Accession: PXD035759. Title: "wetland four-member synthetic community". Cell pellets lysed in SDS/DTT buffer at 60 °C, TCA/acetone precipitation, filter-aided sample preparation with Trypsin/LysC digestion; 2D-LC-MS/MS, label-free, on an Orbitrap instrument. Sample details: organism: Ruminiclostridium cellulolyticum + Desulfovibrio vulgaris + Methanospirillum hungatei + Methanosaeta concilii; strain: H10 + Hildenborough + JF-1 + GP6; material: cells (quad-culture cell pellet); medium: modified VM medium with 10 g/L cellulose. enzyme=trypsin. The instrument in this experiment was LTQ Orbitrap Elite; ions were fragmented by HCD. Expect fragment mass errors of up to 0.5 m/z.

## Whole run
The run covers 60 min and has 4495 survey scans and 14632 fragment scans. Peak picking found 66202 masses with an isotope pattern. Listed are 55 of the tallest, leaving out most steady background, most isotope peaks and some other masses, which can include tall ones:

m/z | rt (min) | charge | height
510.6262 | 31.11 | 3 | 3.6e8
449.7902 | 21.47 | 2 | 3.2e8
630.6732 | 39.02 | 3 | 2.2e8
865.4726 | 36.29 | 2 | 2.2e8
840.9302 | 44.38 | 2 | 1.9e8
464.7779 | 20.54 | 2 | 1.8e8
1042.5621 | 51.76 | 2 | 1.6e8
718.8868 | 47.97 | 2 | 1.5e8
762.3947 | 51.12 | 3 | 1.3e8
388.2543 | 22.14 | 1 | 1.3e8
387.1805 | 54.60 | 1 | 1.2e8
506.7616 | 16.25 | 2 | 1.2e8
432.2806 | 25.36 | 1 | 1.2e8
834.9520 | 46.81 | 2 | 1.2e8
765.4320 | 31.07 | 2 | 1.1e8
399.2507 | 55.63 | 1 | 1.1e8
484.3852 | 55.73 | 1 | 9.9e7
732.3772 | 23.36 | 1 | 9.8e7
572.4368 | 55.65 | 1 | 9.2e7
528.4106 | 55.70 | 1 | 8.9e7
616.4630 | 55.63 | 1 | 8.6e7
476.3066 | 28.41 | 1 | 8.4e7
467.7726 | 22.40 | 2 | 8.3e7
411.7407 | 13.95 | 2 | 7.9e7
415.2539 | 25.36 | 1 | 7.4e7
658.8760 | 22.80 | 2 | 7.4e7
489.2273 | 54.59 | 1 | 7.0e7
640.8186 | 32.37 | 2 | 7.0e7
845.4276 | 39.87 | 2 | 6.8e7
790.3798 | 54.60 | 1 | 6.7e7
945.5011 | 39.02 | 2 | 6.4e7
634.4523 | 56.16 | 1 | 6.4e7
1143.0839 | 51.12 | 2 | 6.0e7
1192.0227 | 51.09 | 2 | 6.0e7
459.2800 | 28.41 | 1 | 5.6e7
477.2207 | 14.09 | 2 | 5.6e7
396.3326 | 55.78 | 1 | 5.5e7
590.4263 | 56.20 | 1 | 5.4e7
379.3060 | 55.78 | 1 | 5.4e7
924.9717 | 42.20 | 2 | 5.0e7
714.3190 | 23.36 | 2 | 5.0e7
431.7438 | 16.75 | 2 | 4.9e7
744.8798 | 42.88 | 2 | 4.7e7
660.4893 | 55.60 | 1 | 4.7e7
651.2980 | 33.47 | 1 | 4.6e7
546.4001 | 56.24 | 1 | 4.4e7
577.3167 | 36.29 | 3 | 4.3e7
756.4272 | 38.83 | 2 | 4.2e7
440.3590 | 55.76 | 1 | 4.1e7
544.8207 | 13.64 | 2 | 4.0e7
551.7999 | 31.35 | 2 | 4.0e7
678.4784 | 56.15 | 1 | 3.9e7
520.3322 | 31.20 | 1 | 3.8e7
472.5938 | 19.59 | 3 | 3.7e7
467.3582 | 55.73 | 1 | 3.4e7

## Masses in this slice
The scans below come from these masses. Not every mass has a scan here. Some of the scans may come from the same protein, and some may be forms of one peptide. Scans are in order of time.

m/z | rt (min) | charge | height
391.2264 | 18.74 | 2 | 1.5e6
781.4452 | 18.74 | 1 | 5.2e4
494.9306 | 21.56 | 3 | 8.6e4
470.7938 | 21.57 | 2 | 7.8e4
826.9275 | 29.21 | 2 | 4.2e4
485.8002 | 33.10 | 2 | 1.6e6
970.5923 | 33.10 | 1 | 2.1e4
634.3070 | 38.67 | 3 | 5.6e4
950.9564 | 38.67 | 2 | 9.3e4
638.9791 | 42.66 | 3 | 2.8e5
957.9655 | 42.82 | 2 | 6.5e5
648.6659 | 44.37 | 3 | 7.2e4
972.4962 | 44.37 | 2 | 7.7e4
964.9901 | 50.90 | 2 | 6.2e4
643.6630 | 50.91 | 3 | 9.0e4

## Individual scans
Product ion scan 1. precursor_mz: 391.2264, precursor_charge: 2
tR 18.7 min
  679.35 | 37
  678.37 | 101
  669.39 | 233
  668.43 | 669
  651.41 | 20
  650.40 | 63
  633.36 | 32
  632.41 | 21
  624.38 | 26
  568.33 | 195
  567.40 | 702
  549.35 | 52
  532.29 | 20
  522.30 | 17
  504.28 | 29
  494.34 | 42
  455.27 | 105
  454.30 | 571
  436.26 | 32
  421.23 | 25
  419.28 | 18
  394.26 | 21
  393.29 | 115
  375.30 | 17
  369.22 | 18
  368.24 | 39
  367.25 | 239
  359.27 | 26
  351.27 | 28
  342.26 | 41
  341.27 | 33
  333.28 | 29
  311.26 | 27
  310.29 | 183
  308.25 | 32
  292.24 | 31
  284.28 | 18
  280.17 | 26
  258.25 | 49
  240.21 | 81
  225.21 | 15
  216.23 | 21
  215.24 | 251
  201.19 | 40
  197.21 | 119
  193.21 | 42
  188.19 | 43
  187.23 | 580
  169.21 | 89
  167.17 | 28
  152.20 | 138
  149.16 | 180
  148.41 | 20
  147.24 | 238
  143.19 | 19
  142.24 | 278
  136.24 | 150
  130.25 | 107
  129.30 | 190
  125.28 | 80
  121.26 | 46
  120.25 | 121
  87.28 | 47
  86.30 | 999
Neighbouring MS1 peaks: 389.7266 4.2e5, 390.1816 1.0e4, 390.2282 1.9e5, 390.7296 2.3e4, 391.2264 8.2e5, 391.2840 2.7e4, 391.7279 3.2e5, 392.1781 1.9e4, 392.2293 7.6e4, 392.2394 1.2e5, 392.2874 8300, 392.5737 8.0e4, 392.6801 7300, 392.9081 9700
Best match: LTLSGYK (0.95)
Protein: Putative phage major capsid protein (Ccel_3044, B8I904)
Peak assignments:
  136.24 Y immonium
  147.24 y(1)
  187.23 a(2)
  197.21 b(2)-H2O
  215.24 b(2)
  292.24 y(2)-H2O
  310.29 y(2) or b(3)-H2O
  367.25 y(3)
  368.24 y(3) 13C
  436.26 y(4)-H2O
  454.30 y(4)
  455.27 y(4) 13C
  549.35 y(5)-H2O
  567.40 y(5)
  568.33 y(5) 13C
  650.40 y(6)-H2O
  668.43 y(6)
  669.39 y(6) 13C

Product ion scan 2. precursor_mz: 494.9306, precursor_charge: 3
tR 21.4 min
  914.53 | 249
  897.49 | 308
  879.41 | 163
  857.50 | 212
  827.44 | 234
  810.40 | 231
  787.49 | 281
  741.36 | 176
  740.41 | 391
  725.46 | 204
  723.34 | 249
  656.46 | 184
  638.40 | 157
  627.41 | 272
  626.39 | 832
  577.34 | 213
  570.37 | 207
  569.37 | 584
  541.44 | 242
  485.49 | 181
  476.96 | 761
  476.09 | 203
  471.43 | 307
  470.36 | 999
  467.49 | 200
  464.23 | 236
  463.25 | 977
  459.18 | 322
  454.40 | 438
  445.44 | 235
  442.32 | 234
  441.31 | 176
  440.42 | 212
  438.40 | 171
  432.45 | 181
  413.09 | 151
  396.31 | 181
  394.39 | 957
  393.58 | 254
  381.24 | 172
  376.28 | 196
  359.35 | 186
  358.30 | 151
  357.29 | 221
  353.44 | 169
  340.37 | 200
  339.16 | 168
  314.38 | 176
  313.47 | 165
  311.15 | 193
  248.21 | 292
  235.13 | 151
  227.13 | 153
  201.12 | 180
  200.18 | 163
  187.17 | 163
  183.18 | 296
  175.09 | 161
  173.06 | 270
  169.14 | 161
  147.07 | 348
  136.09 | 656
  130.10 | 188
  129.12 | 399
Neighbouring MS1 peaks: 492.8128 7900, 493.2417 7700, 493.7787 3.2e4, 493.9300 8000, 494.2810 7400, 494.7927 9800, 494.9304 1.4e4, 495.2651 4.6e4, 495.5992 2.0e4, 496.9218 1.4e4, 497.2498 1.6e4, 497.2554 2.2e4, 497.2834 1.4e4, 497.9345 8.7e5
Best match: KLDLVSSNYSQTK (0.99)
Protein: SLH domain-containing protein (Ccel_0846, B8I8I8)
Peak assignments:
  129.12 y(1)-H2O
  136.09 Y immonium
  147.07 y(1)
  248.21 y(2)
  357.29 b(3)
  376.28 y(3)
  442.32 a(4)
  463.25 y(4)
  464.23 y(4) 13C
  470.36 b(4)
  471.43 b(4) 13C
  541.44 a(5)
  569.37 b(5)
  570.37 b(5) 13C
  626.39 y(5)
  627.41 y(5) 13C
  638.40 b(6)-H2O
  656.46 b(6)
  725.46 b(7)-H2O
  740.41 y(6)
  741.36 y(6) 13C
  827.44 y(7)
  857.50 b(8)
  914.53 y(8)

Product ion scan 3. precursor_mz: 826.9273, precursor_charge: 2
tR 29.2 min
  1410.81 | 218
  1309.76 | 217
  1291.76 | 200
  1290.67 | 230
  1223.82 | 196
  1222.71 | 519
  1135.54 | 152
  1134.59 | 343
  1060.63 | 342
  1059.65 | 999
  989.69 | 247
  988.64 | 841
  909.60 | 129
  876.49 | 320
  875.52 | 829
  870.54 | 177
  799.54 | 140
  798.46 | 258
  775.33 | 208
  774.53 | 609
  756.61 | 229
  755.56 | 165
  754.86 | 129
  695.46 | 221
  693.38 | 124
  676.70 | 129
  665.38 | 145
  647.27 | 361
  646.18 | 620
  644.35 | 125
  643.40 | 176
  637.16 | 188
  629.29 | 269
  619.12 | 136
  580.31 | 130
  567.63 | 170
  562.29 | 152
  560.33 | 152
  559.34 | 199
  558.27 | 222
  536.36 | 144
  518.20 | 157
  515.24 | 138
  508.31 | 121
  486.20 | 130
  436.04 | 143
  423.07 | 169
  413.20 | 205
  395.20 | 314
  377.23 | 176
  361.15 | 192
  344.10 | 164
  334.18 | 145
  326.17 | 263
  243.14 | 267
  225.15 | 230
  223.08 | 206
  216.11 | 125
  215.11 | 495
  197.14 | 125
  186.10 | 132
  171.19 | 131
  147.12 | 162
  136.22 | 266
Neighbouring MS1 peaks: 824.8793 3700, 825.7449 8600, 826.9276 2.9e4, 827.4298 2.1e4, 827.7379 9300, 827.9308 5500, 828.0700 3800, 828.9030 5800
Best match: ELTSYALTQSNQGIK (0.99)
Protein: Putative phage major capsid protein (Ccel_3044, B8I904)
Peak assignments:
  136.22 Y immonium
  147.12 y(1)
  215.11 a(2)
  225.15 b(2)-H2O
  243.14 b(2)
  326.17 b(3)-H2O
  344.10 b(3)
  413.20 b(4)-H2O
  559.34 y(5)
  629.29 y(6)-NH3
  665.38 b(6)
  774.53 y(7)
  775.33 y(7) 13C
  875.52 y(8)
  876.49 y(8) 13C
  988.64 y(9)
  989.69 y(9) 13C
  1059.65 y(10)
  1060.63 y(10) 13C
  1222.71 y(11)
  1223.82 y(11) 13C
  1309.76 y(12)
  1410.81 y(13)

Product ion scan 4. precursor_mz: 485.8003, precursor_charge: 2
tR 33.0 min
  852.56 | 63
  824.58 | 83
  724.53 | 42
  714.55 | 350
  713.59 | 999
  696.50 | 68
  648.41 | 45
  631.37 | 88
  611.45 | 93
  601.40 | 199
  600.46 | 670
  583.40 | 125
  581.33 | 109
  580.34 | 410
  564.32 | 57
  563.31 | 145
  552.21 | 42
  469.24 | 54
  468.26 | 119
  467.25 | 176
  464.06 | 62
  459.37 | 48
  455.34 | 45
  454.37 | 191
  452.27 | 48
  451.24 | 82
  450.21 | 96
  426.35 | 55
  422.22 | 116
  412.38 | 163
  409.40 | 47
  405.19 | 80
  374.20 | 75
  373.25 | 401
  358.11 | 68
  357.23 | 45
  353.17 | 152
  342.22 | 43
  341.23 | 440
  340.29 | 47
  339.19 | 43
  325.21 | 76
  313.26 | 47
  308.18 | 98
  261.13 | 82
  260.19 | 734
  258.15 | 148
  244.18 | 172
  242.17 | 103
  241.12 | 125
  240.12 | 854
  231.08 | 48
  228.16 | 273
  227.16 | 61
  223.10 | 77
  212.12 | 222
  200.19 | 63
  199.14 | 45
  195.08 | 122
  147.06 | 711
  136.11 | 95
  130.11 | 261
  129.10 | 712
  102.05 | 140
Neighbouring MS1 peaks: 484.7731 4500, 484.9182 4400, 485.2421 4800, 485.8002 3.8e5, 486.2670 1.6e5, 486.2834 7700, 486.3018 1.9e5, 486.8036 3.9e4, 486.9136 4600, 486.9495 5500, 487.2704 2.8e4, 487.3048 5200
Best match: EQLNLILK (0.99)
Protein: Tryptophan--tRNA ligase (trpS, B8I1G7)
Peak assignments:
  102.05 a(1)
  129.10 y(1)-H2O
  147.06 y(1)
  240.12 b(2)-H2O
  244.18 y(4)²⁺
  258.15 b(2)
  260.19 y(2)
  353.17 b(3)-H2O
  357.23 y(6)²⁺
  373.25 y(3)
  374.20 y(3) 13C
  467.25 b(4)-H2O
  580.34 b(5)-H2O
  583.40 y(5)-NH3
  600.46 y(5)
  601.40 y(5) 13C
  696.50 y(6)-NH3
  713.59 y(6)
  714.55 y(6) 13C
  824.58 b(7) or y(7)-NH3

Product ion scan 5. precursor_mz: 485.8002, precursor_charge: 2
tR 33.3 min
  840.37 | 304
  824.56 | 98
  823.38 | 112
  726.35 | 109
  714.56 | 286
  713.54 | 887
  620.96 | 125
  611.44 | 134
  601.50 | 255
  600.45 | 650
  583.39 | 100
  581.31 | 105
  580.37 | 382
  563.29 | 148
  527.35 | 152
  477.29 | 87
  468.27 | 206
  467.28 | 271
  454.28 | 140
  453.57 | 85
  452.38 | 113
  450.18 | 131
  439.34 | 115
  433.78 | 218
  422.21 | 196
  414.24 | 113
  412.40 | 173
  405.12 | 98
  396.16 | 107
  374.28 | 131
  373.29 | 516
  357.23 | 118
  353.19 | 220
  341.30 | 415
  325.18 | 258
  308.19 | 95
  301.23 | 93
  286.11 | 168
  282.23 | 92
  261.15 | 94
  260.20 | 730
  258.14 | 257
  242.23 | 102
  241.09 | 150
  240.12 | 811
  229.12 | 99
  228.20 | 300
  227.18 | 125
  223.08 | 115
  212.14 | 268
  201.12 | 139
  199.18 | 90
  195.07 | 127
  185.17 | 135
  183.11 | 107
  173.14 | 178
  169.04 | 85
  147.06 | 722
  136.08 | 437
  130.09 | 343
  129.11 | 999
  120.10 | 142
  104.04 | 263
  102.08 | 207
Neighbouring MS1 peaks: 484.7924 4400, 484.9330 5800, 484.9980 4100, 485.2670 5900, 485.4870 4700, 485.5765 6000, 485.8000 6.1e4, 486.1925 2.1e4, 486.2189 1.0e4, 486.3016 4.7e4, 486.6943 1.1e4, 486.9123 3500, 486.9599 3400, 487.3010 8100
The same precursor as scan 4 and at about the same time. Shared peaks include that scan's b(2), y(1), y(2), y(3), y(5), y(6) and y(6)²⁺.
Best match: EQLNLILK (0.99)
Protein: Tryptophan--tRNA ligase (trpS, B8I1G7)
Peak assignments:
  102.08 a(1)
  129.11 y(1)-H2O
  147.06 y(1)
  240.12 b(2)-H2O
  258.14 b(2)
  260.20 y(2)
  353.19 b(3)-H2O
  357.23 y(6)²⁺
  373.29 y(3)
  374.28 y(3) 13C
  467.28 b(4)-H2O
  580.37 b(5)-H2O
  583.39 y(5)-NH3
  600.45 y(5)
  601.50 y(5) 13C
  713.54 y(6)
  714.56 y(6) 13C

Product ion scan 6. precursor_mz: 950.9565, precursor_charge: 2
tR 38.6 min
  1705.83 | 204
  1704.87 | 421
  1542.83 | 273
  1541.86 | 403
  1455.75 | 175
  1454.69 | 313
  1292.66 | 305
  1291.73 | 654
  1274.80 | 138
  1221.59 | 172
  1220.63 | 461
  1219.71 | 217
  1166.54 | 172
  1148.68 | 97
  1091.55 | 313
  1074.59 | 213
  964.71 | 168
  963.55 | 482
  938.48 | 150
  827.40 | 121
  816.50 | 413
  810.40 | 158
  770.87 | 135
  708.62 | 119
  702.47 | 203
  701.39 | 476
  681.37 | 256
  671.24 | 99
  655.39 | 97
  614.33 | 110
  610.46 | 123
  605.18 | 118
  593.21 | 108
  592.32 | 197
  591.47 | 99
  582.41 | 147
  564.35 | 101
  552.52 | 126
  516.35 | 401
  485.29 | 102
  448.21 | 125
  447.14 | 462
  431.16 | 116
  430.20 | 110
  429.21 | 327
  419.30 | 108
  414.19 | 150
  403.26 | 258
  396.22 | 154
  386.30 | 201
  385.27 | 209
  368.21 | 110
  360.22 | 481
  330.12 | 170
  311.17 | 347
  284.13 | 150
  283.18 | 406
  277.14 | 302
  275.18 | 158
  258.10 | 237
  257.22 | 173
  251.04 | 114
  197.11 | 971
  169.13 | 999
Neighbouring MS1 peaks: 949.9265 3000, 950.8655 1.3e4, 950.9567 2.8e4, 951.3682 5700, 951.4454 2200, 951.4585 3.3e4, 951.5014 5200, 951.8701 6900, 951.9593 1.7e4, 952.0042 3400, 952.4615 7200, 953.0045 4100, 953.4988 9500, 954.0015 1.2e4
Best match: PVYSYAEQFDGQLQQK (0.99)
Protein: a variant or close relative of Putative phage major capsid protein (Ccel_3044, B8I904)
Peak assignments:
  169.13 a(2)
  197.11 b(2)
  257.22 y(2)-H2O
  258.10 y(2)-NH3
  275.18 y(2)
  360.22 b(3)
  385.27 y(3)-H2O
  403.26 y(3)
  419.30 a(4)
  429.21 b(4)-H2O
  430.20 b(4)-H2O 13C
  447.14 b(4)
  448.21 b(4) 13C
  516.35 y(4)
  582.41 a(5)
  592.32 b(5)-H2O
  610.46 b(5)
  681.37 b(6)
  701.39 y(6)
  702.47 y(6) 13C
  810.40 b(7)
  816.50 y(7)
  938.48 b(8)
  963.55 y(8)
  964.71 y(8) 13C
  1074.59 y(9)-NH3
  1091.55 y(9)
  1220.63 y(10)
  1221.59 y(10) 13C
  1291.73 y(11)
  1292.66 y(11) 13C
  1454.69 y(12)
  1455.75 y(12) 13C
  1541.86 y(13)
  1542.83 y(13) 13C
  1704.87 y(14)
  1705.83 y(14) 13C

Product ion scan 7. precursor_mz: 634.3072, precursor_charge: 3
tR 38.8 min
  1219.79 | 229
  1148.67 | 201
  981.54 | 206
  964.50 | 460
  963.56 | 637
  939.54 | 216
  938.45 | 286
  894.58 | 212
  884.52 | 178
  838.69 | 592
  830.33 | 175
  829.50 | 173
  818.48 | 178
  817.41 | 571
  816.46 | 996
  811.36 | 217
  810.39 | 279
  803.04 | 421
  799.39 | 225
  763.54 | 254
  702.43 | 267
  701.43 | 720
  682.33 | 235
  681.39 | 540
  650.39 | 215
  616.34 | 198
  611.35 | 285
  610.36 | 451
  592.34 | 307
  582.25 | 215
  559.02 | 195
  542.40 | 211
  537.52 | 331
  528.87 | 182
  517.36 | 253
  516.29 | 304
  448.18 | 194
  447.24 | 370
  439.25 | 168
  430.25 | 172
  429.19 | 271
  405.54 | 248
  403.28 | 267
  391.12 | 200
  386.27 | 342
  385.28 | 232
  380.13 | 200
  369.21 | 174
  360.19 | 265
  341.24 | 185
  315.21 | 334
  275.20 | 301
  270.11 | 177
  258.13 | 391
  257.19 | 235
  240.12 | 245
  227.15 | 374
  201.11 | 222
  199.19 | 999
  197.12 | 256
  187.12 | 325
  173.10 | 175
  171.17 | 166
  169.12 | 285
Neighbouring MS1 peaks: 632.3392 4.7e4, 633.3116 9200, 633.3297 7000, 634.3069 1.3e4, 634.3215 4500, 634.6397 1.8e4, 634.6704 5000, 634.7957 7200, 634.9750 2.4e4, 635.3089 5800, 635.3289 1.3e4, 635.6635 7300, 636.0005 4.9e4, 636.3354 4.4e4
The same neutral mass as scan 6, in a different charge state and at about the same time. Shared peaks include scan 6's b(7), b(8), y(2), y(3), y(4), y(6), y(7) and y(8).
Best match: PVYSYAEQFDGQLQQK (0.99)
Protein: a variant or close relative of Putative phage major capsid protein (Ccel_3044, B8I904)
Peak assignments:
  169.12 a(2)
  197.12 b(2)
  257.19 y(2)-H2O
  275.20 y(2)
  360.19 b(3)
  385.28 y(3)-H2O
  386.27 y(3)-NH3
  403.28 y(3)
  429.19 b(4)-H2O
  447.24 b(4)
  516.29 y(4)
  610.36 b(5)
  681.39 b(6)
  682.33 b(6) 13C
  701.43 y(6)
  702.43 y(6) 13C
  799.39 y(7)-NH3
  810.39 b(7)
  816.46 y(7)
  817.41 y(7) 13C
  938.45 b(8)
  939.54 b(8) 13C
  963.56 y(8)
  964.50 y(8) 13C

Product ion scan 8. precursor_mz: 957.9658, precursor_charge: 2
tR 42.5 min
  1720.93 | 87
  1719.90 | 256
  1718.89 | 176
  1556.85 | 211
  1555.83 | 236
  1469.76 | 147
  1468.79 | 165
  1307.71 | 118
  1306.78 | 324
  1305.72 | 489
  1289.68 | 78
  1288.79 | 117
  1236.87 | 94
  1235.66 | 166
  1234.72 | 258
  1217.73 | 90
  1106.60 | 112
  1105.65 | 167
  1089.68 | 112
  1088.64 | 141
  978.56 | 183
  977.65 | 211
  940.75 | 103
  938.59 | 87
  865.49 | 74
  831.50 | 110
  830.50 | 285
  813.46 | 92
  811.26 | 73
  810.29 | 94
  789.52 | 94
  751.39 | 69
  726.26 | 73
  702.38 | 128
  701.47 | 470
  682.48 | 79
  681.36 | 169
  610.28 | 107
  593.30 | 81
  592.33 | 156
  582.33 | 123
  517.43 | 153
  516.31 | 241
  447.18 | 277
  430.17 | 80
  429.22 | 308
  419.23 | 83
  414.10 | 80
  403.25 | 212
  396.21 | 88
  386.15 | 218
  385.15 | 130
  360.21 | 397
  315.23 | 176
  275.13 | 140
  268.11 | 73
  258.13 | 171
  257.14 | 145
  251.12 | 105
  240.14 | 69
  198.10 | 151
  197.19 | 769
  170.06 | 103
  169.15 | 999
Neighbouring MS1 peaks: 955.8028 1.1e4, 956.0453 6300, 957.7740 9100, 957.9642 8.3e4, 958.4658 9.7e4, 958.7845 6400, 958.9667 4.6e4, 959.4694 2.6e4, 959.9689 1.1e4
Best match: PVYSYAEQFEGQLQQK (0.99)
Protein: Putative phage major capsid protein (Ccel_3044, B8I904)
Peak assignments:
  169.15 a(2)
  197.19 b(2)
  257.14 y(2)-H2O
  258.13 y(2)-NH3
  275.13 y(2)
  360.21 b(3)
  403.25 y(3)
  419.23 a(4)
  429.22 b(4)-H2O
  430.17 b(4)-H2O 13C
  447.18 b(4)
  516.31 y(4)
  582.33 a(5)
  592.33 b(5)-H2O
  593.30 b(5)-H2O 13C
  610.28 b(5)
  681.36 b(6)
  682.48 b(6) 13C
  701.47 y(6)
  702.38 y(6) 13C
  810.29 b(7)
  813.46 y(7)-NH3
  830.50 y(7)
  831.50 y(7) 13C
  938.59 b(8)
  977.65 y(8)
  1088.64 y(9)-NH3
  1089.68 y(9)-NH3 13C
  1105.65 y(9)
  1106.60 y(9) 13C
  1217.73 y(10)-NH3
  1234.72 y(10)
  1235.66 y(10) 13C
  1305.72 y(11)
  1306.78 y(11) 13C
  1468.79 y(12)
  1469.76 y(12) 13C
  1555.83 y(13)
  1556.85 y(13) 13C
  1718.89 y(14)

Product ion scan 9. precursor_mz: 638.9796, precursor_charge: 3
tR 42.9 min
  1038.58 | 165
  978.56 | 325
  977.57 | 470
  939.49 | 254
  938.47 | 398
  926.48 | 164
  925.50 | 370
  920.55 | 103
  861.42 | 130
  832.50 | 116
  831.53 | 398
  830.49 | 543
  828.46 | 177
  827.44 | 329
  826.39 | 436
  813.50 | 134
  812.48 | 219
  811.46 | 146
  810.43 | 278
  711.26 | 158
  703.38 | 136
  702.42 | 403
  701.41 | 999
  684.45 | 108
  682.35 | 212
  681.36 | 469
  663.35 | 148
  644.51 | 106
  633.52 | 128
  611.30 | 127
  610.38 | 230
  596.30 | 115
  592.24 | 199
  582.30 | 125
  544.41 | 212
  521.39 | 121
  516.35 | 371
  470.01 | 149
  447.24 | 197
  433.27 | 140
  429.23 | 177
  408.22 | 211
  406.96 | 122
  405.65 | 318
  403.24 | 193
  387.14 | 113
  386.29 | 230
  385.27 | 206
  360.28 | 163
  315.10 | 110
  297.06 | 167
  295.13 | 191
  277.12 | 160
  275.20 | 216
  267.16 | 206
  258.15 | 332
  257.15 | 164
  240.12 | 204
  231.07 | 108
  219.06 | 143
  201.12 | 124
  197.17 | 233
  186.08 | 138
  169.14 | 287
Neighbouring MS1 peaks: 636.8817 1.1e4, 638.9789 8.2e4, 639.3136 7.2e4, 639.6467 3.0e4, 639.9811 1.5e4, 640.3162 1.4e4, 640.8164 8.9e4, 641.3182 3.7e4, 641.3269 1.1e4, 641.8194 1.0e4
Same neutral mass as scan 8, at another charge and at about the same time. The peaks in common include that scan's b(7), b(8), y(2), y(3), y(4), y(6), y(7) and y(8).
Best match: PVYSYAEQFEGQLQQK (0.99)
Protein: Putative phage major capsid protein (Ccel_3044, B8I904)
Peak assignments:
  169.14 a(2)
  197.17 b(2)
  275.20 y(2)
  360.28 b(3)
  385.27 y(3)-H2O
  386.29 y(3)-NH3
  403.24 y(3)
  429.23 b(4)-H2O
  447.24 b(4)
  470.01 b(8)²⁺
  516.35 y(4)
  582.30 a(5)
  610.38 b(5)
  644.51 y(5) or y(11)-H2O²⁺
  663.35 b(6)-H2O
  681.36 b(6)
  682.35 b(6) 13C
  684.45 y(6)-NH3
  701.41 y(6)
  702.42 y(6) 13C
  810.43 b(7)
  811.46 b(7) 13C
  830.49 y(7)
  938.47 b(8)
  939.49 b(8) 13C
  977.57 y(8)
  978.56 y(8) 13C

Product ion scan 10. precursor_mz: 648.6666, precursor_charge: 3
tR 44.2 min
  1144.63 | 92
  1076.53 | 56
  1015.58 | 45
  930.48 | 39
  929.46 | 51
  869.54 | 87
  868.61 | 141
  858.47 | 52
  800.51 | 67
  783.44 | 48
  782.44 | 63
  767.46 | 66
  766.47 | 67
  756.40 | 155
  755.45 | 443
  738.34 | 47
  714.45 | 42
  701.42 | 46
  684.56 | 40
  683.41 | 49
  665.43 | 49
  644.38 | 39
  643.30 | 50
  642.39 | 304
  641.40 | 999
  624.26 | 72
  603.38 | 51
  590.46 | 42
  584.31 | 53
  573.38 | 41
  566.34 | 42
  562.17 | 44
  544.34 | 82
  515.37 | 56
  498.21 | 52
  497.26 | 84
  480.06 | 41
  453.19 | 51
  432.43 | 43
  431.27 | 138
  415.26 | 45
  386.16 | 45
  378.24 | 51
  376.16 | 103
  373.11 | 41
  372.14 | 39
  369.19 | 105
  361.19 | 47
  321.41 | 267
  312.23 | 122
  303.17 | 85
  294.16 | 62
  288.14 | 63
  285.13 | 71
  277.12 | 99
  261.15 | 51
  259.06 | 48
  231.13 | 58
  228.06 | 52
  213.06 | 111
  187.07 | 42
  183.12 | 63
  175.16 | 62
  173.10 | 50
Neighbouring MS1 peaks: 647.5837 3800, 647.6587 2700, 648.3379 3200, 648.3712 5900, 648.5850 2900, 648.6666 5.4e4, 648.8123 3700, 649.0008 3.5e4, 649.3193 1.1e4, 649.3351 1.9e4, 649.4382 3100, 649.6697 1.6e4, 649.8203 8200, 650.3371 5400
Best match: ETVGQSVVEM[+15.9949]LNPIQQR (0.99)
Protein: Tryptophan--tRNA ligase (trpS, B8I1G7)
Peak assignments:
  175.16 y(1)
  213.06 b(2)-H2O
  231.13 b(2)
  303.17 y(2)
  312.23 b(3)-H2O or y(5)-H2O²⁺
  321.41 y(5)²⁺
  369.19 b(4)-H2O
  378.24 y(6)²⁺
  431.27 y(3)
  432.43 y(3) 13C
  497.26 b(5)-H2O
  515.37 b(5)
  544.34 y(4)
  584.31 b(6)-H2O
  641.40 y(5)
  642.39 y(5) 13C
  683.41 b(7)-H2O
  701.42 b(7)
  755.45 y(6)
  756.40 y(6) 13C
  782.44 b(8)-H2O
  800.51 b(8)
  868.61 y(7)
  869.54 y(7) 13C
  929.46 b(9)
  930.48 b(9) 13C
  1015.58 y(8)
  1076.53 b(10)
  1144.63 y(9)

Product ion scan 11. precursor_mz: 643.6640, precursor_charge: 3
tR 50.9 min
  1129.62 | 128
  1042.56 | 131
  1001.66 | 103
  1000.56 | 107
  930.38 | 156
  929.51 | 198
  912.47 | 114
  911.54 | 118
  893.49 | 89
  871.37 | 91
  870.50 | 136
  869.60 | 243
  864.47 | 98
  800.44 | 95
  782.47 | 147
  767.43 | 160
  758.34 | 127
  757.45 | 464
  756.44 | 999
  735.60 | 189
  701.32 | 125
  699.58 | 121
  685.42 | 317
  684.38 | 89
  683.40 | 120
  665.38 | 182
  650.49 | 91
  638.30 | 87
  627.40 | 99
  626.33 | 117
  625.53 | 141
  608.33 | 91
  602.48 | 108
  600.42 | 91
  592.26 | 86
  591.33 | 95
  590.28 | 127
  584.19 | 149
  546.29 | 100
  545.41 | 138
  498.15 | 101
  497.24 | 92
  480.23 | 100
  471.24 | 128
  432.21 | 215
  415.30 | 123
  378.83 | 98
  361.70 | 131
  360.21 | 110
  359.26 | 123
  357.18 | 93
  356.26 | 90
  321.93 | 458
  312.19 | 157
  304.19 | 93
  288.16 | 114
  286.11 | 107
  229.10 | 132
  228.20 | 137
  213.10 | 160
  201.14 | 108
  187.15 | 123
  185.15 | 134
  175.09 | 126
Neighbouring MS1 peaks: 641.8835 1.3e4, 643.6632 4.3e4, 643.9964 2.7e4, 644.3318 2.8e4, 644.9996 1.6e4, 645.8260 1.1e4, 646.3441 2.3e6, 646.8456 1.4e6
Against scan 10, this peptide measures about 15.01 Da lighter. Recurring here: scan 10's b(7), b(9) and y(1). Shifted by that mass: that scan's y(8) to 1000.56, y(9) to 1129.62.
Best match: ETVGQSVVEMLNPIQQ[+0.9840]R (0.85) or ETVGQSVVEMLNPIQ[+0.9840]QR (0.10)
Positional isomers that this scan does not fully resolve.
Protein: Tryptophan--tRNA ligase (trpS, B8I1G7)
Peak assignments (first sequence):
  175.09 y(1)
  213.10 b(2)-H2O
  304.19 y(2)
  312.19 b(3)-H2O
  321.93 y(5)²⁺
  359.26 a(4)
  378.83 y(6)²⁺
  432.21 y(3)
  497.24 b(5)-H2O
  545.41 y(4)
  683.40 b(7)-H2O
  701.32 b(7)
  756.44 y(6)
  757.45 y(6) 13C
  782.47 b(8)-H2O
  800.44 b(8) or y(14)²⁺
  869.60 y(7)
  870.50 y(7) 13C
  929.51 b(9)
  1000.56 y(8)
  1042.56 b(10)-H2O
  1129.62 y(9)

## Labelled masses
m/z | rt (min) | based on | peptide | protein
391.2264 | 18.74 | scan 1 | LTLSGYK | Putative phage major capsid protein (B8I904)
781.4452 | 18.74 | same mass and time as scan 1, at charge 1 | LTLSGYK | Putative phage major capsid protein (B8I904)
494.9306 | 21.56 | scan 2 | KLDLVSSNYSQTK | SLH domain-containing protein (B8I8I8)
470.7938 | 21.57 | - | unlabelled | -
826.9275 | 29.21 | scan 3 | ELTSYALTQSNQGIK | Putative phage major capsid protein (B8I904)
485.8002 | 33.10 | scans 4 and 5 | EQLNLILK | trpS
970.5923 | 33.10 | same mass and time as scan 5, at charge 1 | EQLNLILK | trpS
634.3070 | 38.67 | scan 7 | PVYSYAEQFDGQLQQK | a variant or close relative of Putative phage major capsid protein (B8I904)
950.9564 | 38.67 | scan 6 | PVYSYAEQFDGQLQQK | a variant or close relative of Putative phage major capsid protein (B8I904)
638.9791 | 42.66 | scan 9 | PVYSYAEQFEGQLQQK | Putative phage major capsid protein (B8I904)
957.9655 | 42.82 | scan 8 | PVYSYAEQFEGQLQQK | Putative phage major capsid protein (B8I904)
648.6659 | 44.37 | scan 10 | ETVGQSVVEM[+15.9949]LNPIQQR | trpS
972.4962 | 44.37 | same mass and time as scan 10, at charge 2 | ETVGQSVVEM[+15.9949]LNPIQQR | trpS
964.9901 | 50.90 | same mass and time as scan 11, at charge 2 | ETVGQSVVEMLNPIQQ[+0.9840]R (site uncertain) | trpS
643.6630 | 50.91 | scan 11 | ETVGQSVVEMLNPIQQ[+0.9840]R (site uncertain) | trpS

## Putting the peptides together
- Scans 1, 3, 6, 7, 8 and 9: 4 peptides of Putative phage major capsid protein (Ccel_3044, B8I904) or of its close relatives.
- Scans 4, 5, 10 and 11: 2 peptides of Tryptophan--tRNA ligase (trpS, B8I1G7). These scans cover residues 277-293 and 302-309 of its 336 residues.